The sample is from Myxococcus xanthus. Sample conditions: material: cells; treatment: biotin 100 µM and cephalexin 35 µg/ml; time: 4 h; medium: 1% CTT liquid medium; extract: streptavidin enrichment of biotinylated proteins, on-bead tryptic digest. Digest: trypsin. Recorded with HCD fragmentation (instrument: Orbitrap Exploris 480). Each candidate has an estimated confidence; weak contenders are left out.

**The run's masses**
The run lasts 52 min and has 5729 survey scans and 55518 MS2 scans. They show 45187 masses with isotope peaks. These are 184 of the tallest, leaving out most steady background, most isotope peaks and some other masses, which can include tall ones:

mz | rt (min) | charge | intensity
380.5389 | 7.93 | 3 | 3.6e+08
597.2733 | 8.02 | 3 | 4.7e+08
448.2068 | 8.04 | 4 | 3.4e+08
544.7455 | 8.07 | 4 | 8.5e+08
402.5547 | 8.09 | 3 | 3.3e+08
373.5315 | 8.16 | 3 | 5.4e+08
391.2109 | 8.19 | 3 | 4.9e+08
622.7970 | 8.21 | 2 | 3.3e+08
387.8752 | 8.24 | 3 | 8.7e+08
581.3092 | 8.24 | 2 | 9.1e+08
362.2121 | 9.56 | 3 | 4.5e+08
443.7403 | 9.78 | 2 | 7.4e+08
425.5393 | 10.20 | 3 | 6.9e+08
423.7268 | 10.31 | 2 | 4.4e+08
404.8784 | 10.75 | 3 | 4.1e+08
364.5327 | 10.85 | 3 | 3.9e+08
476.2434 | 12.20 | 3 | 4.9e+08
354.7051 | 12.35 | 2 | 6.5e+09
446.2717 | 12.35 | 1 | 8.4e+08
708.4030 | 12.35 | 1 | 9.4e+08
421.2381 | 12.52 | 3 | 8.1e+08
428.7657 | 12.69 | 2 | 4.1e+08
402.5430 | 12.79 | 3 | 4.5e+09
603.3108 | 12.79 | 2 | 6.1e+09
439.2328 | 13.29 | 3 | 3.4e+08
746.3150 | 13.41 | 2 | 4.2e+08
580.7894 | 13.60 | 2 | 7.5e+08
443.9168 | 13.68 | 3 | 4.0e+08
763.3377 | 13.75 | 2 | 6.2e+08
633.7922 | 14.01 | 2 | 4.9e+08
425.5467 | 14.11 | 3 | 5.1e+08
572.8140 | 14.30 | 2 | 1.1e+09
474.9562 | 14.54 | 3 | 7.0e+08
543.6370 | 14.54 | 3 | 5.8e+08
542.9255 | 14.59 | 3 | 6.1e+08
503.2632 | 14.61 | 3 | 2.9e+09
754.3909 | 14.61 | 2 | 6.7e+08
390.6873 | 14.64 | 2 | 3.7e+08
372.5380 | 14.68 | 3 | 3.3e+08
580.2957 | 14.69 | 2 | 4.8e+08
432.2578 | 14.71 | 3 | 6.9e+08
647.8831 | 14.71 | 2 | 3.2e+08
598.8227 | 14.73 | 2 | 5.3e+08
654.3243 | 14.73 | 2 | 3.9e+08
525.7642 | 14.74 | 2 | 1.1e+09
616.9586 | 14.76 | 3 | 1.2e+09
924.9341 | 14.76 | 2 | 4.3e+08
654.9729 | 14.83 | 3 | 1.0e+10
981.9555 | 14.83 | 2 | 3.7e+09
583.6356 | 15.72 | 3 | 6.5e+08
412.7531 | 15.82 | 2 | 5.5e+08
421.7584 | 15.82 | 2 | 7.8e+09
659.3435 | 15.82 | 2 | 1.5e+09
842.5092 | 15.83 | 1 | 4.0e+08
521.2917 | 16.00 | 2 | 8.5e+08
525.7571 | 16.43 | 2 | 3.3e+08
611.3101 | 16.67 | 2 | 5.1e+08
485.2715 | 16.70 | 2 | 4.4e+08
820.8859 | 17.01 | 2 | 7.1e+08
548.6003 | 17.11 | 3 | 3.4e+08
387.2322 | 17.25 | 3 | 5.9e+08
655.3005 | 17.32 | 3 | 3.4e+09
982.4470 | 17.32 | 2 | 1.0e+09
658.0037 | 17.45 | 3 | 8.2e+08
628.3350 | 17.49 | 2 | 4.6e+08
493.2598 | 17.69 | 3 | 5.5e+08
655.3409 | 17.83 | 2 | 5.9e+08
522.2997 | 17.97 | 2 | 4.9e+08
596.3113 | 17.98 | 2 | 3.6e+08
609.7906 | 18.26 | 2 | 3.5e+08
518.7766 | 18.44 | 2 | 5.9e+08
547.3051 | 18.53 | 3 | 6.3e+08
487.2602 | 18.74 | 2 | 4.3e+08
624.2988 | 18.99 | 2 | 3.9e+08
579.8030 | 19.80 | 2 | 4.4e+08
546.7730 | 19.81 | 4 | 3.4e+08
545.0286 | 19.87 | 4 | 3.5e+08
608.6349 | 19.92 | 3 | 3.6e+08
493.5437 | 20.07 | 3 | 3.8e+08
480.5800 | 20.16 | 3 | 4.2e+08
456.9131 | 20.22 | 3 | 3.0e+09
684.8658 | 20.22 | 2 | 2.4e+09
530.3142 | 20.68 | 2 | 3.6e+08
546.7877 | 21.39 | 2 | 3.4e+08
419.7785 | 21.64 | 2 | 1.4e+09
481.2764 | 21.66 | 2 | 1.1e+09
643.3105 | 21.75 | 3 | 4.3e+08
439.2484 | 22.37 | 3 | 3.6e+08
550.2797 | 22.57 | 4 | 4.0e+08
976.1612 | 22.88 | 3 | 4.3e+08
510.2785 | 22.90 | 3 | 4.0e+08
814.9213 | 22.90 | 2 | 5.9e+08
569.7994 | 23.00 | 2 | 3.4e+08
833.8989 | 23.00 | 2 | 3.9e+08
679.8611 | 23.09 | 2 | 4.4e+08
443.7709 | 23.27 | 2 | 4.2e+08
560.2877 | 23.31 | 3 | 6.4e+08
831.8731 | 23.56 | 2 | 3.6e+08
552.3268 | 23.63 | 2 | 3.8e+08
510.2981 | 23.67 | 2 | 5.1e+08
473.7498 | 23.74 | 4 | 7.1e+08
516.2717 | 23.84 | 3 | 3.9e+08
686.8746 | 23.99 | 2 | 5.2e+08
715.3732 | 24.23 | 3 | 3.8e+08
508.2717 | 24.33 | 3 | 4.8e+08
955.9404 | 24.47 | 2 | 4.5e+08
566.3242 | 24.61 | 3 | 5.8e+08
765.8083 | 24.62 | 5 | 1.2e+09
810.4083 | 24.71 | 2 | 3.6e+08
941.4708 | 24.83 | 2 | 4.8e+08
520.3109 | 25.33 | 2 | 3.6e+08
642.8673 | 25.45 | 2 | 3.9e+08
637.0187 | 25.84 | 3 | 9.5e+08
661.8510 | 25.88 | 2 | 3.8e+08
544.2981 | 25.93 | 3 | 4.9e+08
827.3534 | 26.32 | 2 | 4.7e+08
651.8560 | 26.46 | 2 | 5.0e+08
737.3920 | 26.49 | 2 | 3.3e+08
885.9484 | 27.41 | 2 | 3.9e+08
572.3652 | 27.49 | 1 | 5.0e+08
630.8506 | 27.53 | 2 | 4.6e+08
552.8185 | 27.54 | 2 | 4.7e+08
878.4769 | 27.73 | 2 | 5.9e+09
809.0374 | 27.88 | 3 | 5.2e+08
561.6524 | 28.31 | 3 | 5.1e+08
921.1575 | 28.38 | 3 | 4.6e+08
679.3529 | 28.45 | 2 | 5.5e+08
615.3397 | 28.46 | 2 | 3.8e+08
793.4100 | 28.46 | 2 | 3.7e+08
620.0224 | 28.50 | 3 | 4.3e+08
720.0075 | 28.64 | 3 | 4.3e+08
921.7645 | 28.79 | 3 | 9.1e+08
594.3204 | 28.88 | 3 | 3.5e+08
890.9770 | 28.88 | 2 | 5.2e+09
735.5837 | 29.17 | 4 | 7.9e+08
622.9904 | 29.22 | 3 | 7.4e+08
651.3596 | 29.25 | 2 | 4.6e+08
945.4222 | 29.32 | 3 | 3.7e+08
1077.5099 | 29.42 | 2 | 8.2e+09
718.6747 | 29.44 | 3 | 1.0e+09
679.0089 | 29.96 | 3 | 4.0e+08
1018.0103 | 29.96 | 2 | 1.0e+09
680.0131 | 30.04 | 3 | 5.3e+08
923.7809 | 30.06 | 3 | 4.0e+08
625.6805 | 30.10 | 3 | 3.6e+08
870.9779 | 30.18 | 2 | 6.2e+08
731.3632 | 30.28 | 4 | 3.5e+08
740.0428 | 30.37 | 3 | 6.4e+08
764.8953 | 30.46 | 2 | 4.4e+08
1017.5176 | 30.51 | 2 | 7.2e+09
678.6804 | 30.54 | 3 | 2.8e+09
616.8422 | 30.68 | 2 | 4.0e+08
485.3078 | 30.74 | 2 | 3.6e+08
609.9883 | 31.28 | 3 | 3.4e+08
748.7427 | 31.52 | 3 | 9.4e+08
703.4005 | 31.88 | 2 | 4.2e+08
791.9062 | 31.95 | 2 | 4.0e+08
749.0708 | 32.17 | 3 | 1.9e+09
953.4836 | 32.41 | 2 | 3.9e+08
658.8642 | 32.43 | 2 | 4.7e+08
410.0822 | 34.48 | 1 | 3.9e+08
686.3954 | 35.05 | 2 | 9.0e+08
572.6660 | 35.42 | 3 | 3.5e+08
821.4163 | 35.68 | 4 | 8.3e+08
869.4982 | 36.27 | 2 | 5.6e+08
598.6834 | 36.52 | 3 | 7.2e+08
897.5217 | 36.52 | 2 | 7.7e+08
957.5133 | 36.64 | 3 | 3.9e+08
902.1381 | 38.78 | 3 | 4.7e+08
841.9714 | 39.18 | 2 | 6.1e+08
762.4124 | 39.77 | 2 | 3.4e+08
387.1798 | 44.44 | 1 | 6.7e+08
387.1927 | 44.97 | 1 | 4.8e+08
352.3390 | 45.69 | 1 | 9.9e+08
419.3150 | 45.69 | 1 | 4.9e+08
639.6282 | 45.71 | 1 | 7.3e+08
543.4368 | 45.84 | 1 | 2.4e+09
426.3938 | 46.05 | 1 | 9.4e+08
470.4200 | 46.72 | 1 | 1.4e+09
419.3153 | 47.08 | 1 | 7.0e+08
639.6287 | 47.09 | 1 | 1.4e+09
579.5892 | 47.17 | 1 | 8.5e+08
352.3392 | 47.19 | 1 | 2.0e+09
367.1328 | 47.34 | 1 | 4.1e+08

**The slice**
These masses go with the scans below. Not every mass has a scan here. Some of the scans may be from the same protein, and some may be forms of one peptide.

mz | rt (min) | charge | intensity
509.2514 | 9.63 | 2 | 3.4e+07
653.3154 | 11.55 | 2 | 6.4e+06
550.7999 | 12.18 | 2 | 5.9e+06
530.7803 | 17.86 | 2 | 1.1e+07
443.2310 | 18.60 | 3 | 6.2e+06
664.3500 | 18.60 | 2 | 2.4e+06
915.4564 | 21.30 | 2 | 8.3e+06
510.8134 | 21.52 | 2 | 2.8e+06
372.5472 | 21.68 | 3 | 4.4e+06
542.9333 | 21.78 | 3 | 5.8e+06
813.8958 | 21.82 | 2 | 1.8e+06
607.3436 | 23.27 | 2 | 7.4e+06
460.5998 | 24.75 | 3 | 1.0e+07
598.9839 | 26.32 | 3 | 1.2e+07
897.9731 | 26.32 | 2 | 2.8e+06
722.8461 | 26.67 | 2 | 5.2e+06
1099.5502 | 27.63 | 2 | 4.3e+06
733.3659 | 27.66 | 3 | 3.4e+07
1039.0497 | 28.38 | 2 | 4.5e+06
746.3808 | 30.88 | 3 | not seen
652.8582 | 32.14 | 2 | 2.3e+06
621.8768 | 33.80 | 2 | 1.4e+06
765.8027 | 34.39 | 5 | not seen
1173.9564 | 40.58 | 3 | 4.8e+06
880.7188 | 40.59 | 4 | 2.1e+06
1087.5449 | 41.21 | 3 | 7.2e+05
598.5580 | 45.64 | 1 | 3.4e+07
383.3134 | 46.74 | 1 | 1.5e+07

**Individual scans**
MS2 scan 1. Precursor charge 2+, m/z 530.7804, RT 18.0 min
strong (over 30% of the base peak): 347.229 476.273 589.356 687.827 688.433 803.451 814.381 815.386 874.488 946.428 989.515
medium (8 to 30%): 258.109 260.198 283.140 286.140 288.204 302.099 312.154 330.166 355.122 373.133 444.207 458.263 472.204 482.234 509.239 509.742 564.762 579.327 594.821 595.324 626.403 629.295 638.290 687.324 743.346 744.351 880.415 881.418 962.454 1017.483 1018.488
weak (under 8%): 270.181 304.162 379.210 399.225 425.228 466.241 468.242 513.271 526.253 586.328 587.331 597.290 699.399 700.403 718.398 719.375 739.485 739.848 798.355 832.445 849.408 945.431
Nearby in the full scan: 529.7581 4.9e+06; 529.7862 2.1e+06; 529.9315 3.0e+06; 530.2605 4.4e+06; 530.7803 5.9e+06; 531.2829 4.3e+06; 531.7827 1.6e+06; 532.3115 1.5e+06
Labelled peaks: 258.109 -> b3, 260.198 -> y2, 286.140 -> internal-ADV, 302.099 -> internal-DAD, 312.154 -> internal-LES-H2O, 330.166 -> internal-LES, 347.229 -> y3, 355.122 -> b4-H2O, 373.133 -> b4, 399.225 -> internal-ADVL, 444.207 -> a5, 458.263 -> y4-H2O, 472.204 -> b5, 476.273 -> y4, 589.356 -> y5, 803.451 -> y7, 874.488 -> y8, 989.515 -> y9
Proposed peptide: ADADVLESIK
ID confidence: 50%
Alternatives: ADADVIESIK, probability 50%
These differ only by I and L, which have the same mass.
Apparently also in the isolation window: IMANFGYSR, 2+, precursor 529.76. Ions: 482.234 -> y4, 743.346 -> y6, 814.381 -> y7, 945.431 -> y8

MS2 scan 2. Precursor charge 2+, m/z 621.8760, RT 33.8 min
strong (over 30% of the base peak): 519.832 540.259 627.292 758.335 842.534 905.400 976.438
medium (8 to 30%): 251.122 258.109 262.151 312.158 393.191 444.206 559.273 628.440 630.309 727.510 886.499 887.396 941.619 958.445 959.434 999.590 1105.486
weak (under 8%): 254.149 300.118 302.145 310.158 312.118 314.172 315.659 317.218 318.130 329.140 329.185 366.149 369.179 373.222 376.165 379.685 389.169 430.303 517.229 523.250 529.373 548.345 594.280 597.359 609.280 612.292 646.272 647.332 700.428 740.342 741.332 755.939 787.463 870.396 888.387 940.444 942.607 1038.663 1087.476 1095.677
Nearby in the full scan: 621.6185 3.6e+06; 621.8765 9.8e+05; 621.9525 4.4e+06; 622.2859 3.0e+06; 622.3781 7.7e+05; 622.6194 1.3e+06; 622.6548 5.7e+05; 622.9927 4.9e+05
Labelled peaks: 317.218 -> y3, 430.303 -> y4, 519.832 -> y10(2+), 529.373 -> y5, 548.345 -> y11(2+), 628.440 -> y6, 727.510 -> y7, 842.534 -> y8, 1038.663 -> y10, 1095.677 -> y11
Proposed peptide: FGPVDVVVLAVK
ID confidence: 99%
Apparently also in the isolation window: LQSTEAQEAFMSFMSR, 3+, precursor 621.62. Ions: 262.151 -> y2, 329.185 -> b3, 393.191 -> y3, 540.259 -> y4, 559.273 -> b5, 627.292 -> y5, 630.309 -> b6, 758.335 -> y6, 905.400 -> y7, 958.445 -> b9, 976.438 -> y8, 1105.486 -> y9

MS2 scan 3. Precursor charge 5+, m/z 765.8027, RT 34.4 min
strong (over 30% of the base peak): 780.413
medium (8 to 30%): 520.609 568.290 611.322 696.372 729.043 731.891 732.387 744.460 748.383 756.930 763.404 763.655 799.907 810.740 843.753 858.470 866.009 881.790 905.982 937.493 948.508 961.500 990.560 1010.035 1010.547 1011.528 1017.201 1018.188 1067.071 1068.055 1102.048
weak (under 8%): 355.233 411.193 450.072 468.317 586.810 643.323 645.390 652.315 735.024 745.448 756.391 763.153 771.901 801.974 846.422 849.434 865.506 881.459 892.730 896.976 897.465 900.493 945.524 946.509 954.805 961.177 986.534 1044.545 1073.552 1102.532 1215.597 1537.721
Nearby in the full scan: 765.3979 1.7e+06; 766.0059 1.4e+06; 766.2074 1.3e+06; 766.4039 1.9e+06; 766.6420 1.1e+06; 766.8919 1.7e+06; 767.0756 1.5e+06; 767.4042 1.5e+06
Labelled peaks: 355.233 -> b4, 468.317 -> b5, 520.609 -> y15(3+), 696.372 -> y13(2+), 731.891 -> y14(2+), 732.387 -> y14(2+)+i, 771.901 -> y15-NH3(2+), 780.413 -> y15(2+), 858.470 -> y8, 865.506 -> b17(2+), 866.009 -> b17(2+)+i, 945.524 -> b18(2+), 1010.035 -> b19(2+), 1067.071 -> b20(2+), 1102.532 -> y21-H2O(2+)
Proposed peptide: VIAALKPPFPVHAFIGAC(cam)ENMPAGNAYKPGDILTSR at M+2
ID confidence: 90%

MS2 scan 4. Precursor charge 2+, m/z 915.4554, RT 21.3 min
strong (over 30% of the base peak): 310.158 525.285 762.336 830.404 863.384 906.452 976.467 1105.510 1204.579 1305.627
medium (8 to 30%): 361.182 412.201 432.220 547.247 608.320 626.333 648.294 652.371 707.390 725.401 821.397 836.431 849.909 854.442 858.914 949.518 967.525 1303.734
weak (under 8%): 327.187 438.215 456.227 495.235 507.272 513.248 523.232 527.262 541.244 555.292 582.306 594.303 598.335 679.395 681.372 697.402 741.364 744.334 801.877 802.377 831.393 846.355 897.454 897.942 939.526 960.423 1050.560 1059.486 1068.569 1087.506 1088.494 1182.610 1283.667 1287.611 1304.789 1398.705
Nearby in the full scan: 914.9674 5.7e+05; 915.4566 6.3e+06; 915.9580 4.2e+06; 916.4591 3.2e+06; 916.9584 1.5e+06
Labelled peaks: 361.182 -> y3, 412.201 -> internal-GK(bio), 432.220 -> y4, 438.215 -> internal-K(bio)T-H2O, 456.227 -> internal-K(bio)T, 495.235 -> internal-GK(bio)T-H2O, 507.272 -> b3-H2O, 513.248 -> internal-GK(bio)T, 525.285 -> b3, 547.247 -> y5, 555.292 -> internal-K(bio)TV, 598.335 -> a4, 608.320 -> b4-H2O, 626.333 -> b4, 648.294 -> y6, 697.402 -> a5, 707.390 -> b5-H2O, 725.401 -> b5, 744.334 -> y7-H2O, 762.336 -> y7, 821.397 -> y13-H2O(2+), 830.404 -> y13(2+), 836.431 -> b6-H2O, 846.355 -> y8-NH3, 849.909 -> y14-H2O(2+), 854.442 -> b6, 858.914 -> y14(2+), 863.384 -> y8, 906.452 -> prec-H2O(2+), 949.518 -> b7-H2O, 967.525 -> b7, 976.467 -> y9, 1050.560 -> b8-H2O, 1068.569 -> b8, 1087.506 -> y10-H2O, 1088.494 -> y10-NH3, 1105.510 -> y10, 1182.610 -> b9, 1204.579 -> y11, 1283.667 -> b10, 1287.611 -> y12-H2O, 1305.627 -> y12
Proposed peptide: LGK(bio)TVEITNTDAEGR
ID confidence: 90%

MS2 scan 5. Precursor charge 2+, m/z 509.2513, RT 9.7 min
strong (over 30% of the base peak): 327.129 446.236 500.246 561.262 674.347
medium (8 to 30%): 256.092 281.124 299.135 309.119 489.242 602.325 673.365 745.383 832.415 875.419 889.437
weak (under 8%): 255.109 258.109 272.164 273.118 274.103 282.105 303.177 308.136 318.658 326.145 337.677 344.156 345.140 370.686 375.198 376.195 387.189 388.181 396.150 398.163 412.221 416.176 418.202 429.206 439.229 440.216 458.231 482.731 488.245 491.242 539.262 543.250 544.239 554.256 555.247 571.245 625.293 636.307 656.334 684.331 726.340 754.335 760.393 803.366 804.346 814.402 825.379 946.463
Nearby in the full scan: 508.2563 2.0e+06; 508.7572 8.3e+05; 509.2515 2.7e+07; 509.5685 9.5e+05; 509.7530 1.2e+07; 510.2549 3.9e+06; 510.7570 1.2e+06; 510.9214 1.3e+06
Labelled peaks: 256.092 -> internal-ADS-H2O, 258.109 -> b3, 274.103 -> internal-ADS, 303.177 -> y3, 327.129 -> b4-H2O, 345.140 -> b4, 387.189 -> internal-DSAI, 388.181 -> a5, 398.163 -> b5-H2O, 416.176 -> b5, 418.202 -> y4, 429.206 -> y9-H2O(2+), 489.242 -> y5, 500.246 -> prec-H2O(2+), 602.325 -> y6, 656.334 -> y7-NH3, 673.365 -> y7, 754.335 -> b9-H2O, 760.393 -> y8, 825.379 -> b10-H2O, 875.419 -> y9, 946.463 -> y10
Proposed peptide: AADSAIADGAR
ID confidence: 99%
Apparently also in the isolation window: QGSALDAEAR, 2+, precursor 509.25. Ions: 273.118 -> b3, 344.156 -> b4, 375.198 -> y3, 446.236 -> y4, 561.262 -> y5, 674.347 -> y6, 745.383 -> y7, 832.415 -> y8, 889.437 -> y9

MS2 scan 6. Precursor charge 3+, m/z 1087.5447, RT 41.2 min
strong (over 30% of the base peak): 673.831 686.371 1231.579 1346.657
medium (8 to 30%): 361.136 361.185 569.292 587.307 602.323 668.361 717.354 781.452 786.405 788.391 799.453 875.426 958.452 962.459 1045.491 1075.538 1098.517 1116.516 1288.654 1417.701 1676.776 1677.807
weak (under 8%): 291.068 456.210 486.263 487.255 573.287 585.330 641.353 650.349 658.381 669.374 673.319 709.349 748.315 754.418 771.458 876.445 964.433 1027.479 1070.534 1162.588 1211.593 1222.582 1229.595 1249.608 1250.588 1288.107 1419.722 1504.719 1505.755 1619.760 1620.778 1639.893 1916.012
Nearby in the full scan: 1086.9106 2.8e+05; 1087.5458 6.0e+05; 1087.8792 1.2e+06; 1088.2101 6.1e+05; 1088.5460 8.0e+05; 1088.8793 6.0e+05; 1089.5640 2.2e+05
Labelled peaks: 361.136 -> b4, 361.185 -> y3, 456.210 -> b5-H2O, 487.255 -> internal-PLFE, 569.292 -> b6-H2O, 573.287 -> y12-NH3(2+), 587.307 -> b6, 602.323 -> y6, 658.381 -> a7, 668.361 -> b7-H2O, 673.319 -> internal-PLFEGE, 673.831 -> y14(2+), 686.371 -> b7, 709.349 -> y15(2+), 717.354 -> y7, 771.458 -> a8, 781.452 -> b8-H2O, 788.391 -> y8, 799.453 -> b8, 875.426 -> y9, 962.459 -> y10, 1075.538 -> y11, 1162.588 -> y12, 1222.582 -> y25-H2O(2+), 1231.579 -> y25(2+), 1249.608 -> y13, 1288.107 -> y26(2+), 1346.657 -> y14, 1417.701 -> y15, 1504.719 -> y16, 1619.760 -> y17, 1676.776 -> y18
Proposed peptide: TSGDLLVIPLFEGELGDSAPSSLSSADGALEGR
ID confidence: 99%

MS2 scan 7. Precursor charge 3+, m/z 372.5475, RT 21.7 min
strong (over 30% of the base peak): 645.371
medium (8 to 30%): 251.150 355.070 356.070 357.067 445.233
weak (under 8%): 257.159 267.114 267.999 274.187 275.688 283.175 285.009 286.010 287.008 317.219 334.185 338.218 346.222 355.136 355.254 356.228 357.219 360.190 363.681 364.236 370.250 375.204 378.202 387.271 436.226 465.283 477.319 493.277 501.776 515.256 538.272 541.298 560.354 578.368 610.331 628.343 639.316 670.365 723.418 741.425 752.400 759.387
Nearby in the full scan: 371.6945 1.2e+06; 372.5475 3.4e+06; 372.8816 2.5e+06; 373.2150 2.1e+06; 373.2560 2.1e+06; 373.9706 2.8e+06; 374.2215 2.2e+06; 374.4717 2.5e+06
Labelled peaks: 346.222 -> b3-H2O, 360.190 -> internal-LTY-H2O, 364.236 -> b3, 375.204 -> y3, 378.202 -> internal-LTY, 436.226 -> y7-H2O(2+), 445.233 -> y7(2+), 465.283 -> internal-IHLT, 477.319 -> b4, 501.776 -> y8(2+), 538.272 -> y4, 560.354 -> b5-H2O, 578.368 -> b5, 639.316 -> y5, 723.418 -> b6-H2O, 741.425 -> b6, 752.400 -> y6
Proposed peptide: LIHLTYMPK
ID confidence: 99%

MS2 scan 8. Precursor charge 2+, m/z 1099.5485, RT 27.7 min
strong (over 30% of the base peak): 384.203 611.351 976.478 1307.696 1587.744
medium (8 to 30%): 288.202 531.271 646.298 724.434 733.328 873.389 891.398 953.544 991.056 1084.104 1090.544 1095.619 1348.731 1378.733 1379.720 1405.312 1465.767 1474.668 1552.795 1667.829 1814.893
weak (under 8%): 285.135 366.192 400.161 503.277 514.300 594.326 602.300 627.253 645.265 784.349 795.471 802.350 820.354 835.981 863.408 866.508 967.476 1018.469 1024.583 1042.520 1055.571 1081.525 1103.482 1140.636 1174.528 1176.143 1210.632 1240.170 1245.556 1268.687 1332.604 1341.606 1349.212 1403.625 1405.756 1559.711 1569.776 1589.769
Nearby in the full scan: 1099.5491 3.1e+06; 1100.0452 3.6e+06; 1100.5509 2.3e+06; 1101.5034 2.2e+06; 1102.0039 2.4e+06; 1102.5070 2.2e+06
Labelled peaks: 285.135 -> internal-HF, 288.202 -> y2, 366.192 -> b3-H2O, 384.203 -> b3, 400.161 -> internal-HFD, 503.277 -> a4, 514.300 -> y4, 531.271 -> b4, 594.326 -> y5-NH3, 611.351 -> y5, 646.298 -> b5, 724.434 -> y6, 733.328 -> b6, 795.471 -> y7, 802.350 -> b7-H2O, 820.354 -> b7, 863.408 -> a8, 866.508 -> y8, 873.389 -> b8-H2O, 891.398 -> b8, 953.544 -> y9, 967.476 -> y19-H2O(2+), 976.478 -> y19(2+), 1024.583 -> y10, 1090.544 -> prec-H2O(2+), 1095.619 -> y11, 1103.482 -> b10, 1174.528 -> b11, 1210.632 -> y12, 1245.556 -> b12, 1307.696 -> y13, 1378.733 -> y14, 1403.625 -> b14, 1465.767 -> y15, 1474.668 -> b15, 1552.795 -> y16, 1587.744 -> b16, 1667.829 -> y17, 1814.893 -> y18
Proposed peptide: FVHFDSSAPDAASAALPPELR
ID confidence: 99%

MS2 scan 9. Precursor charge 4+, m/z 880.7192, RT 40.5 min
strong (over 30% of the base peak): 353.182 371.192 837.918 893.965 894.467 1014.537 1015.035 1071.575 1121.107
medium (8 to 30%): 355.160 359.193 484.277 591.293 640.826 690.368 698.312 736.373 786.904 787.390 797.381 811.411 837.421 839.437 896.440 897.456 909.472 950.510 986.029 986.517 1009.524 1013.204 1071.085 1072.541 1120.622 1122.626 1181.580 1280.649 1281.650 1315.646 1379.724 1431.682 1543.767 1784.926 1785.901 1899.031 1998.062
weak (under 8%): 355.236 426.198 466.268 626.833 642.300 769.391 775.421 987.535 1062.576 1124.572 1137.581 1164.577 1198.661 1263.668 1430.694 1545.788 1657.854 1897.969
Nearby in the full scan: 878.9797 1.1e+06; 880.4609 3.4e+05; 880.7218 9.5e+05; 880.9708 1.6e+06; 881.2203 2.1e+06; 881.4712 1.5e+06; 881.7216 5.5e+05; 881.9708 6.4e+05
Labelled peaks: 353.182 -> b3-H2O, 355.160 -> internal-PEQ, 355.236 -> internal-LQL, 359.193 -> y3, 371.192 -> b3, 426.198 -> internal-PEQA, 466.268 -> b4-H2O, 484.277 -> b4, 736.373 -> y12(2+), 786.904 -> y13(2+), 837.421 -> y14(2+), 837.918 -> y14(2+)+i, 893.965 -> y15(2+), 894.467 -> y15(2+)+i, 909.472 -> b8, 950.510 -> y16(2+), 986.029 -> y17(2+), 1014.537 -> y18(2+), 1015.035 -> y18(2+)+i, 1062.576 -> y19-NH3(2+), 1071.085 -> y19(2+), 1120.622 -> y20(2+), 1124.572 -> b10, 1181.580 -> b11, 1198.661 -> y22(2+), 1280.649 -> b12, 1281.650 -> b12+i, 1315.646 -> y11, 1379.724 -> b13
Proposed peptide: ELQLPEQASQGVVLGALLTTRPQVMEC(cam)LVDPK
ID confidence: 99%

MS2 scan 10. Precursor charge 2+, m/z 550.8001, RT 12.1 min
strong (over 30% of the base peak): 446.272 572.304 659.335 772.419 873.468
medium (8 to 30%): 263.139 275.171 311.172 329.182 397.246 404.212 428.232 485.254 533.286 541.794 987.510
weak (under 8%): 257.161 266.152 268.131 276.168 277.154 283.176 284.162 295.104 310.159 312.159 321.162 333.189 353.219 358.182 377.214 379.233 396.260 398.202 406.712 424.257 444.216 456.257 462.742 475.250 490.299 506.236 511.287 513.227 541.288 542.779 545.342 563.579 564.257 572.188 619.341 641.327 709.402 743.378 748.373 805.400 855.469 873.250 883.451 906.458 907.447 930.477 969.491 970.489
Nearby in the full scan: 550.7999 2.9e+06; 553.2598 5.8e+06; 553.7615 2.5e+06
Labelled peaks: nothing assigned
Proposed peptide: not identified

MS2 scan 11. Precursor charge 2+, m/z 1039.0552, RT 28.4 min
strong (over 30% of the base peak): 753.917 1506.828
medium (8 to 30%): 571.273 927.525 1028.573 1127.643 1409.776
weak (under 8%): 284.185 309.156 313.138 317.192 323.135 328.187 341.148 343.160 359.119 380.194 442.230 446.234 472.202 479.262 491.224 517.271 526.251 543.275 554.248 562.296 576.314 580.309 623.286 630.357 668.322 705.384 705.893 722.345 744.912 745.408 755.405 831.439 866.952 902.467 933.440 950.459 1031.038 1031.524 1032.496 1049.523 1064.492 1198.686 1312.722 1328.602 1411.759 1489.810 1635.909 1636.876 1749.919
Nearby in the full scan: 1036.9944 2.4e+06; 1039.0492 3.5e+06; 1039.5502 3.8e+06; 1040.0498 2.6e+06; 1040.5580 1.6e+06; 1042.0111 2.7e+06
Labelled peaks: 309.156 -> internal-PPN, 317.192 -> y3, 323.135 -> internal-NEP-H2O, 328.187 -> b3, 341.148 -> internal-NEP, 343.160 -> internal-VNE, 380.194 -> internal-PPNA, 442.230 -> b4, 446.234 -> y4, 479.262 -> internal-PPNAV, 517.271 -> y5, 543.275 -> a5, 554.248 -> b5-NH3, 571.273 -> b5, 580.309 -> internal-PPNAVT, 630.357 -> y6, 668.322 -> b6, 744.912 -> y15-H2O(2+), 745.408 -> y15-NH3(2+), 753.917 -> y15(2+), 866.952 -> y17-NH3(2+), 927.525 -> y9, 933.440 -> b9-NH3, 950.459 -> b9, 1028.573 -> y10, 1031.524 -> b10-H2O, 1032.496 -> b10-NH3, 1049.523 -> b10, 1127.643 -> y11, 1198.686 -> y12, 1312.722 -> y13, 1409.776 -> y14, 1489.810 -> y15-NH3, 1506.828 -> y15, 1749.919 -> y17
Proposed peptide: DLVNEPPNAVTPTVLAEAAR
ID confidence: 90%

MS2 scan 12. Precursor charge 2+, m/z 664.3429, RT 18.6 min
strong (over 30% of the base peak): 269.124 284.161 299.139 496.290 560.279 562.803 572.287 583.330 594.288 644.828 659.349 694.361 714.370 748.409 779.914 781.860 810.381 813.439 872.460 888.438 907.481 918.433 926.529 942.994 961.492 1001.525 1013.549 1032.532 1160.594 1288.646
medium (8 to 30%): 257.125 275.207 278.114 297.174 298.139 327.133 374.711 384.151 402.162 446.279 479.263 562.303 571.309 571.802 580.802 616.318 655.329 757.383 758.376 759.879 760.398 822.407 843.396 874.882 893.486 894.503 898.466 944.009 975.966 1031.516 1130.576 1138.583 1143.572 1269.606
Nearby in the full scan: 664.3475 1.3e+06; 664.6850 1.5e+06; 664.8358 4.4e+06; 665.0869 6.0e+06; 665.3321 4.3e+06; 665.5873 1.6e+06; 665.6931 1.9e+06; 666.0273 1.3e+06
Labelled peaks: 384.151 -> b4-H2O, 402.162 -> b4, 562.303 -> y10-H2O(2+), 571.309 -> y10(2+), 583.330 -> y5, 714.370 -> y6, 813.439 -> y7, 926.529 -> y8, 1013.549 -> y9
Proposed peptide: ADQSLVMHTLGR
ID confidence: 99%

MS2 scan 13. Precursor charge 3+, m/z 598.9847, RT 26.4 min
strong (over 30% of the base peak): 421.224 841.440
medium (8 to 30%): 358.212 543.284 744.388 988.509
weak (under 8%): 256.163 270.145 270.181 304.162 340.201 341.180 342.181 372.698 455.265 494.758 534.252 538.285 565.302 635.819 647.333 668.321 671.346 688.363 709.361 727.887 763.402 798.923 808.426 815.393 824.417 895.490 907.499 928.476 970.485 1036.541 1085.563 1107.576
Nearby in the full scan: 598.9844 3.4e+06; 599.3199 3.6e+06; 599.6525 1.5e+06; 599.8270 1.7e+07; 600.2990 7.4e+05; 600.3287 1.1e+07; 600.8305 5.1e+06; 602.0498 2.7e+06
Labelled peaks: 270.145 -> b3, 341.180 -> b4, 565.302 -> y15(3+), 635.819 -> y10(2+), 671.346 -> y11(2+), 688.363 -> b7, 709.361 -> y5, 727.887 -> y12(2+), 763.402 -> y13(2+), 798.923 -> y14(2+), 808.426 -> y6, 907.499 -> y7, 1036.541 -> y8, 1107.576 -> y9
Proposed peptide: TPAALAYAEVVDRYQK
ID confidence: 90%
Apparently also in the isolation window: LPFPPLTEER, 2+, precursor 599.83. Ions: 304.162 -> y2, 358.212 -> b3, 455.265 -> b4, 534.252 -> y4, 647.333 -> y5, 744.388 -> y6, 841.440 -> y7, 895.490 -> b8, 988.509 -> y8, 1085.563 -> y9

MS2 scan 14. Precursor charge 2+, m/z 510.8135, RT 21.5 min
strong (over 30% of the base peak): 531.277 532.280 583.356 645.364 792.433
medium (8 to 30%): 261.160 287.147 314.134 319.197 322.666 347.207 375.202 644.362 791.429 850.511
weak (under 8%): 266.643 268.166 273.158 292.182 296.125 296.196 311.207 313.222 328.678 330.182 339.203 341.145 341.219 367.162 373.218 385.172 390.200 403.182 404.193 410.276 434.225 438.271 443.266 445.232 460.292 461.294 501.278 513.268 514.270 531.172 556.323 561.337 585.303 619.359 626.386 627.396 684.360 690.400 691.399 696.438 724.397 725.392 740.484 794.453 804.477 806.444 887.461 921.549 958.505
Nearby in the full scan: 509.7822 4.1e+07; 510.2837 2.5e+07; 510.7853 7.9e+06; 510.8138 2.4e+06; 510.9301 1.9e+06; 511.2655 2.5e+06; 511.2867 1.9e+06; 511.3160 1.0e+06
Labelled peaks: 292.182 -> y5(2+), 373.218 -> y3, 410.276 -> a5, 438.271 -> b5, 583.356 -> y5, 696.438 -> y6, 850.511 -> y8, 921.549 -> y9
Proposed peptide: VAGPIPLPTR
ID confidence: 90%
Apparently also in the isolation window: GGLFIPDTAK, 2+, precursor 509.78. Ions: 319.197 -> y3, 375.202 -> b4, 434.225 -> y4, 531.277 -> y5, 644.362 -> y6, 791.429 -> y7

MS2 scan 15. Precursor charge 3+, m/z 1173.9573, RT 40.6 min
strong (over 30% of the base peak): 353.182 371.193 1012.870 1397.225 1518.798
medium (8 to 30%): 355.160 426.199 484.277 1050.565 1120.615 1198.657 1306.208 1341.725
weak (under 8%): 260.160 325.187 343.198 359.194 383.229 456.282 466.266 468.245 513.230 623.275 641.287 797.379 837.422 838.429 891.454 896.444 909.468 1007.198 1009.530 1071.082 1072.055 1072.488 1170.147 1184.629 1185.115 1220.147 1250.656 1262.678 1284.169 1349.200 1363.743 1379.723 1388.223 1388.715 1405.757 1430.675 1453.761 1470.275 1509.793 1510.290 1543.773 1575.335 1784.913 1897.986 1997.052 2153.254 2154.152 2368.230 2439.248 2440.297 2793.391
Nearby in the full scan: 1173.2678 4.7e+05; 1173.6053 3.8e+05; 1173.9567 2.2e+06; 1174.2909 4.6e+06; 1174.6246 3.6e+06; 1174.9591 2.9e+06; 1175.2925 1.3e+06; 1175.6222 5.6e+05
The same neutral mass as scan 9, at another charge and at about the same time. Recurring here: scan 9's b4, b8, b13, y3, y14(2+), y19(2+), y20(2+) and y22(2+).
Labelled peaks: 325.187 -> internal-PQV, 343.198 -> a3, 353.182 -> b3-H2O, 355.160 -> internal-PEQ, 359.194 -> y3, 371.193 -> b3, 426.199 -> internal-PEQA, 456.282 -> a4, 466.266 -> b4-H2O, 468.245 -> internal-QLPE, 484.277 -> b4, 513.230 -> internal-PEQAS, 641.287 -> internal-PEQASQ, 837.422 -> y14(2+), 838.429 -> b7, 891.454 -> b8-H2O, 909.468 -> b8, 1050.565 -> y29(3+), 1071.082 -> y19(2+), 1120.615 -> y20(2+), 1170.147 -> y21(2+), 1198.657 -> y22(2+), 1262.678 -> y23(2+), 1306.208 -> y24(2+), 1341.725 -> y25(2+), 1379.723 -> b13, 1397.225 -> y26-NH3(2+), 1405.757 -> y26(2+), 1470.275 -> y27(2+), 1509.793 -> y28-H2O(2+), 1510.290 -> y28-NH3(2+), 1518.798 -> y28(2+), 1575.335 -> y29(2+)
Proposed peptide: ELQLPEQASQGVVLGALLTTRPQVMEC(cam)LVDPK
ID confidence: 90%

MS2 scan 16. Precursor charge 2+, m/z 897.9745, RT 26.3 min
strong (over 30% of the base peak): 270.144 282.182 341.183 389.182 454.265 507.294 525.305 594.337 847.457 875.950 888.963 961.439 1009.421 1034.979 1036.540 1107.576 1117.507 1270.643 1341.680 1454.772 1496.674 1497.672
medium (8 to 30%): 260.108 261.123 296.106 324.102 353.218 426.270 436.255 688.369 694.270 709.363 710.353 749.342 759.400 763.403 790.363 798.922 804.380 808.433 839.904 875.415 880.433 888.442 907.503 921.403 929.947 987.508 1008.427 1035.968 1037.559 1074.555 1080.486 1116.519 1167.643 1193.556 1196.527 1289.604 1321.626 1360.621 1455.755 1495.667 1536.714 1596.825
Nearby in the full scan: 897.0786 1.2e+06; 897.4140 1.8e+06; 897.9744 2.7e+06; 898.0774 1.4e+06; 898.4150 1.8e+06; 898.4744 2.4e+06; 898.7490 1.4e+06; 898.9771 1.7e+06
The same neutral mass as scan 13, at another charge and at about the same time. Recurring here: that scan's b7, y5, y6, y7, y8, y9, y13(2+) and y14(2+).
Labelled peaks: 270.144 -> b3, 341.183 -> b4, 353.218 -> internal-PAAL, 426.270 -> a5, 436.255 -> b5-H2O, 454.265 -> b5, 507.294 -> b6-H2O, 525.305 -> b6, 594.337 -> y4, 688.369 -> b7, 709.363 -> y5, 759.400 -> b8, 763.403 -> y13(2+), 798.922 -> y14(2+), 808.433 -> y6, 847.457 -> y15(2+), 888.442 -> b9, 888.963 -> prec-H2O(2+), 907.503 -> y7, 987.508 -> b10, 1036.540 -> y8, 1107.576 -> y9, 1270.643 -> y10, 1341.680 -> y11, 1454.772 -> y12, 1596.825 -> y14
Proposed peptide: TPAALAYAEVVDRYQK
ID confidence: 99%

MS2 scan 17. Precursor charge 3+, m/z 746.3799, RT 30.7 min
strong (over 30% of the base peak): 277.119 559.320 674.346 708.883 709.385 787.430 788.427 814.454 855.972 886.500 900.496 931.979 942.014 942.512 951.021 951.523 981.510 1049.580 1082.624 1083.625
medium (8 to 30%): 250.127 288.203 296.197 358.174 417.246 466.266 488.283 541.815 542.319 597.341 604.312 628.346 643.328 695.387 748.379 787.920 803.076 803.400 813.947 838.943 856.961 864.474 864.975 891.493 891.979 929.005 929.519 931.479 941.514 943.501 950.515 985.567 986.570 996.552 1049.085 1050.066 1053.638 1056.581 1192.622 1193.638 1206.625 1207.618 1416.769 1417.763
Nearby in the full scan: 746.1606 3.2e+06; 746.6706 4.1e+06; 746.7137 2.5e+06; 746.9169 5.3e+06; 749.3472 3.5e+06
Labelled peaks: 277.119 -> b2, 358.174 -> b3-H2O, 643.328 -> y7, 787.920 -> y15(2+), 931.479 -> y18(2+), 1192.622 -> y12
Proposed peptide: EFVGETPWVHLDIAGPASSPK
ID confidence: 90%
Apparently also in the isolation window: GLAVTRPDGTTHPIPITATPVVLDAAEIR, 4+, precursor 746.16. Ions: 288.203 -> y2, 417.246 -> y3, 488.283 -> y4, 559.320 -> y5, 674.346 -> y6, 787.430 -> y7, 886.500 -> y8, 985.567 -> y9, 1082.624 -> y10, 1206.625 -> b12, 1416.769 -> b14

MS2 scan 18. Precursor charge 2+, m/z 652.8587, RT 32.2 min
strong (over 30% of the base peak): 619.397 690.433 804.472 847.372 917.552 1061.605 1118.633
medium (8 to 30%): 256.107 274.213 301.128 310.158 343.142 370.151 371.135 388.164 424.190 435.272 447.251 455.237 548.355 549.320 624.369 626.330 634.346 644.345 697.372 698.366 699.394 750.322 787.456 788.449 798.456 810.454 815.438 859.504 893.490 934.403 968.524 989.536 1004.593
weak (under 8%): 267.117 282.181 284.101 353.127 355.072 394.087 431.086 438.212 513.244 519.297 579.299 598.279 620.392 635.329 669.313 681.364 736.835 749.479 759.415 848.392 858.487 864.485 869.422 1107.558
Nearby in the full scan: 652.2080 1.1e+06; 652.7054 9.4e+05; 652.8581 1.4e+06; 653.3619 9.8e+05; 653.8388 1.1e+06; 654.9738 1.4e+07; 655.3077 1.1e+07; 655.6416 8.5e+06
Labelled peaks: 301.128 -> b3, 370.151 -> b4-H2O, 388.164 -> b4, 435.272 -> y3, 548.355 -> y4, 619.397 -> y5, 644.345 -> prec-NH3(2+), 690.433 -> y6, 787.456 -> y7-NH3, 804.472 -> y7, 917.552 -> y8, 1004.593 -> y9, 1061.605 -> y10, 1118.633 -> y11
Proposed peptide: WGGSINAAIFLR
ID confidence: 99%
Apparently also in the isolation window: HVFELALTLSPGSAEC(cam)AR, 3+, precursor 653.33. Ions: 513.244 -> b4, 626.330 -> b5, 697.372 -> b6, 750.322 -> y7, 810.454 -> b7, 847.372 -> y8, 934.403 -> y9

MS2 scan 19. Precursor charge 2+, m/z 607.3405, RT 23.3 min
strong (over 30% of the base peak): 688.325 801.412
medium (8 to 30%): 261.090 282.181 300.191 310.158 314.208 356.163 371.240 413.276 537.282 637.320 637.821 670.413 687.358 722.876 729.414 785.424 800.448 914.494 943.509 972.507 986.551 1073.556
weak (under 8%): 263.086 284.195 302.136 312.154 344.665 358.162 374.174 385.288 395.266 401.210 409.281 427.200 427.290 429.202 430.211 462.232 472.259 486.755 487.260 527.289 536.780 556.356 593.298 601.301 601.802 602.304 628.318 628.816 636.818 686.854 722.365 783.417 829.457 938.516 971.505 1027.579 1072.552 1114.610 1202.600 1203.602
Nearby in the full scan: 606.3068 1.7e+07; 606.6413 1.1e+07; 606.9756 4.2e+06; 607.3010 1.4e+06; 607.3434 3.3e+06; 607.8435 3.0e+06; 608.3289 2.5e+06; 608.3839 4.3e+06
Labelled peaks: 282.181 -> b3-H2O, 300.191 -> b3, 314.208 -> internal-SLL, 344.665 -> y6(2+), 395.266 -> b4-H2O, 401.210 -> y7(2+), 413.276 -> b4, 427.290 -> internal-SLLL, 462.232 -> y4, 688.325 -> y6, 801.412 -> y7, 914.494 -> y8, 1027.579 -> y9, 1114.610 -> y10
Proposed peptide: VSLLLPEGTER
ID confidence: 99%
Apparently also in the isolation window: EMLAVAETWDNGKPVR, 3+, precursor 605.97. Ions: 261.090 -> b2, 371.240 -> y3, 374.174 -> b3, 556.356 -> y5, 785.424 -> y7, 971.505 -> y8, 1072.552 -> y9

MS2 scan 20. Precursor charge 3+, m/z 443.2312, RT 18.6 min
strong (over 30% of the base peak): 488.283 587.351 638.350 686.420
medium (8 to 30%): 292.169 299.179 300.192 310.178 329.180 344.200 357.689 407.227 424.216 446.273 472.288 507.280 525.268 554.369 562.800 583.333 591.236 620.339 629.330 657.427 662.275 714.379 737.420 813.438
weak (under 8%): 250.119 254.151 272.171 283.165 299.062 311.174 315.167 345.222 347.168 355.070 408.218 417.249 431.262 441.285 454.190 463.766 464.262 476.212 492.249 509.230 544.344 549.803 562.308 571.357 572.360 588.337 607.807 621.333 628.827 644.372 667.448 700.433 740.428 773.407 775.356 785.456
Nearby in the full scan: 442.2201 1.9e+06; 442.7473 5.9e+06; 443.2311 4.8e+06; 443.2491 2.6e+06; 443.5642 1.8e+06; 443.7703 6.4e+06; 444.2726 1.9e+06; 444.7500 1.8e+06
The same neutral mass as scan 12, in a different charge state and at about the same time. Recurring here: scan 12's y5, y6 and y7.
Labelled peaks: 283.165 -> y5-H2O(2+), 292.169 -> y5(2+), 300.192 -> internal-SLV, 311.174 -> internal-QSL-H2O, 329.180 -> internal-QSL, 344.200 -> internal-LVM, 345.222 -> y3, 357.689 -> y6(2+), 407.227 -> y7(2+), 446.273 -> y4, 463.766 -> y8(2+), 507.280 -> y9(2+), 562.308 -> y10-H2O(2+), 562.800 -> y10-NH3(2+), 583.333 -> y5, 628.827 -> y11(2+), 714.379 -> y6, 813.438 -> y7
Proposed peptide: ADQSLVMHTLGR
ID confidence: 99%

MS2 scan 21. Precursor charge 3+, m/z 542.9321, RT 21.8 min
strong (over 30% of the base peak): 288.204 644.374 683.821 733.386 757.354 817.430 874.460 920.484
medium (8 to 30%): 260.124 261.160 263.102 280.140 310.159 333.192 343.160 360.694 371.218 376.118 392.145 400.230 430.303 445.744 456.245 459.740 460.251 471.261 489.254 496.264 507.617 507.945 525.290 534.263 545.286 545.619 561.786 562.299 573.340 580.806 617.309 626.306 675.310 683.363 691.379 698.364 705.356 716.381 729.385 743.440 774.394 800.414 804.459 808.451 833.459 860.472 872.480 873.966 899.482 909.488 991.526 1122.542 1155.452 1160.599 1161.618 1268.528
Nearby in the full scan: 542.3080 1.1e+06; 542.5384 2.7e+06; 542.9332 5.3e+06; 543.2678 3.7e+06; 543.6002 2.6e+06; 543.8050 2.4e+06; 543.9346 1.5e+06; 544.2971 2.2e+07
Labelled peaks: 261.160 -> b2, 376.118 -> internal-DEM, 392.145 -> internal-FDE, 430.303 -> y4, 496.264 -> y9(2+), 561.786 -> y10(2+), 617.309 -> y11-H2O(2+), 626.306 -> y11(2+), 675.310 -> y12-NH3(2+), 683.821 -> y12(2+), 705.356 -> y6, 757.354 -> y13(2+), 833.459 -> y7, 920.484 -> y8, 991.526 -> y9, 1268.528 -> b11
Proposed peptide: LFDEMASKC(cam)DALVK
ID confidence: 99%

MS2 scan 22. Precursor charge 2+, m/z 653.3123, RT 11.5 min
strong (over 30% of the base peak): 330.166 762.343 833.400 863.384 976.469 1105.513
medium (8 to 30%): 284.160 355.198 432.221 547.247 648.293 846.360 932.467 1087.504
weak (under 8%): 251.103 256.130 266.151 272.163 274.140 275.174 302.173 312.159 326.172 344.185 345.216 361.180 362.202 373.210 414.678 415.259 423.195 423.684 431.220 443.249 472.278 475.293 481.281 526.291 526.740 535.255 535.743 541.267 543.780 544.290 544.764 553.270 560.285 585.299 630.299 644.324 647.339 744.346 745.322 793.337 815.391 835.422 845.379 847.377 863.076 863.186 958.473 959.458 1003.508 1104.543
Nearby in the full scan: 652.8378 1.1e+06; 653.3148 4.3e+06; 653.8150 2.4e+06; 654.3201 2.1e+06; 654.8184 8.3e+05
Compared with scan 4, this peptide measures about 524.29 Da lighter. Recurring here: scan 4's y3, y4, y5, y6, y7, y8, y9 and y10. Shifted by that mass: scan 4's b6 to 330.166 (b3 here), b7 to 443.249 (b4 here).
Labelled peaks: 302.173 -> a3, 312.159 -> b3-H2O, 330.166 -> b3, 361.180 -> y3, 423.195 -> y8-H2O(2+), 423.684 -> y8-NH3(2+), 432.221 -> y4, 443.249 -> b4, 526.291 -> b5-H2O, 547.247 -> y5, 648.293 -> y6, 762.343 -> y7, 845.379 -> y8-H2O, 846.360 -> y8-NH3, 863.384 -> y8, 976.469 -> y9, 1087.504 -> y10-H2O, 1105.513 -> y10
Proposed peptide: TVEITNTDAEGR
ID confidence: 90%

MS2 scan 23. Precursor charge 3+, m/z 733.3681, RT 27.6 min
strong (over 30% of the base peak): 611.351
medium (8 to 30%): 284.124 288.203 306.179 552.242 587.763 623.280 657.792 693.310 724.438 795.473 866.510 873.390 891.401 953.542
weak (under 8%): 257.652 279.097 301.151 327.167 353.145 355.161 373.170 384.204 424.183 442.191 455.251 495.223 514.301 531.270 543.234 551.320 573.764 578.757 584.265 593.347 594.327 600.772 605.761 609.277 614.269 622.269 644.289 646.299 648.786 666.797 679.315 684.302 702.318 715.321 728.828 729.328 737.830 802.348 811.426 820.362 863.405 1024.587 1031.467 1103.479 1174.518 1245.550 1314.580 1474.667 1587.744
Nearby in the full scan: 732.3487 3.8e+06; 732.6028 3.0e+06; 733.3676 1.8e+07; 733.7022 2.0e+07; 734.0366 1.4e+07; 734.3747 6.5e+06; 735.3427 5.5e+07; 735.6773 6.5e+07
The same neutral mass as scan 8, at another charge and at about the same time. The peaks in common include that scan's y2, y4, y5, y6, y7, y8, y9 and y10.
Labelled peaks: 257.652 -> y4(2+), 284.124 -> internal-APD, 288.203 -> y2, 301.151 -> internal-AASA, 306.179 -> y5(2+), 355.161 -> internal-APDA, 384.204 -> b3, 442.191 -> internal-PDAAS, 514.301 -> y4, 531.270 -> b4, 543.234 -> b10-H2O(2+), 552.242 -> b10(2+), 578.757 -> b11-H2O(2+), 587.763 -> b11(2+), 593.347 -> y5-H2O, 594.327 -> y5-NH3, 611.351 -> y5, 623.280 -> b12(2+), 646.299 -> b5, 657.792 -> b13-H2O(2+), 666.797 -> b13(2+), 693.310 -> b14-H2O(2+), 702.318 -> b14(2+), 715.321 -> b6-H2O, 724.438 -> y6, 728.828 -> b15-H2O(2+), 729.328 -> b15-H2O(2+)+i, 737.830 -> b15(2+), 795.473 -> y7, 802.348 -> b7-H2O, 820.362 -> b7, 863.405 -> a8, 866.510 -> y8, 873.390 -> b8-H2O, 891.401 -> b8, 953.542 -> y9, 1024.587 -> y10, 1103.479 -> b10, 1174.518 -> b11, 1245.550 -> b12, 1314.580 -> b13-H2O, 1474.667 -> b15, 1587.744 -> b16
Proposed peptide: FVHFDSSAPDAASAALPPELR
ID confidence: 99%

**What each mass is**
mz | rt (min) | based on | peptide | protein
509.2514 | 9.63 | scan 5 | AADSAIADGAR | Lipoprotein (A0A7Y4IQ32)
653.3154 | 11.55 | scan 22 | TVEITNTDAEGR | pepA
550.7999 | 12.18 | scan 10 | unknown | -
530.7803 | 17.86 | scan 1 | ADADVLESIK (I or L uncertain) | Lipoprotein (A0A7Y4IQ32)
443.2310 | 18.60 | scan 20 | ADQSLVMHTLGR | pepA
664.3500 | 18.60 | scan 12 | ADQSLVMHTLGR | pepA
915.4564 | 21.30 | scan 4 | LGK(bio)TVEITNTDAEGR | pepA
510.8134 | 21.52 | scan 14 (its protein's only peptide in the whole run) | VAGPIPLPTR | rpsJ (rests on one peptide)
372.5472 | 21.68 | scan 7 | LIHLTYMPK | pepA
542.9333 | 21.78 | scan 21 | LFDEMASKC(cam)DALVK | Lipoprotein (A0A7Y4IQ32)
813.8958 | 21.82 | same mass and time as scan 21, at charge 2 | LFDEMASKC(cam)DALVK | Lipoprotein (A0A7Y4IQ32)
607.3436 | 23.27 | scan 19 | VSLLLPEGTER | pepA
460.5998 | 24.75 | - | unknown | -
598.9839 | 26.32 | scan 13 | TPAALAYAEVVDRYQK | Lipoprotein (A0A7Y4IQ32)
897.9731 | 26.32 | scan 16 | TPAALAYAEVVDRYQK | Lipoprotein (A0A7Y4IQ32)
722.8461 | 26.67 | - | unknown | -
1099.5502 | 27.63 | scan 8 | FVHFDSSAPDAASAALPPELR | Lipoprotein (A0A7Y4IQ32)
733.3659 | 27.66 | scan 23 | FVHFDSSAPDAASAALPPELR | Lipoprotein (A0A7Y4IQ32)
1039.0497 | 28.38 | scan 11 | DLVNEPPNAVTPTVLAEAAR | pepA
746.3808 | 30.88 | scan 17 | EFVGETPWVHLDIAGPASSPK | pepA
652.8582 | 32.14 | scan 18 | WGGSINAAIFLR | pepA
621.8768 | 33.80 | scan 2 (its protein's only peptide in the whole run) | FGPVDVVVLAVK | 2-dehydropantoate 2-reductase (A0AAE6FZP6) (rests on one peptide)
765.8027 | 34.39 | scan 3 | VIAALKPPFPVHAFIGAC(cam)ENMPAGNAYKPGDILTSR at M+2 | pepA
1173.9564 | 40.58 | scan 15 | ELQLPEQASQGVVLGALLTTRPQVMEC(cam)LVDPK | Lipoprotein (A0A7Y4IQ32)
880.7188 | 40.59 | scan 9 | ELQLPEQASQGVVLGALLTTRPQVMEC(cam)LVDPK | Lipoprotein (A0A7Y4IQ32)
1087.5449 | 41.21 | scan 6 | TSGDLLVIPLFEGELGDSAPSSLSSADGALEGR | pepA
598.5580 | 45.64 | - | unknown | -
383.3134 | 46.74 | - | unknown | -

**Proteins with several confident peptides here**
- Scans 1, 5, 8, 9, 13, 15, 16, 21 and 23: 6 peptides of Lipoprotein (HNV28_34015, A0A7Y4IQ32). These scans cover residues 53-84, 249-269, 281-307 and 313-336 of its 397 residues.
- Scans 3, 4, 6, 7, 11, 12, 17, 18, 19, 20 and 22: 10 peptides of Probable cytosol aminopeptidase (pepA, Q1D2K4). These scans cover residues 13-45, 59-70, 159-169, 192-211, 250-258, 309-359 and 447-479 of its 531 residues.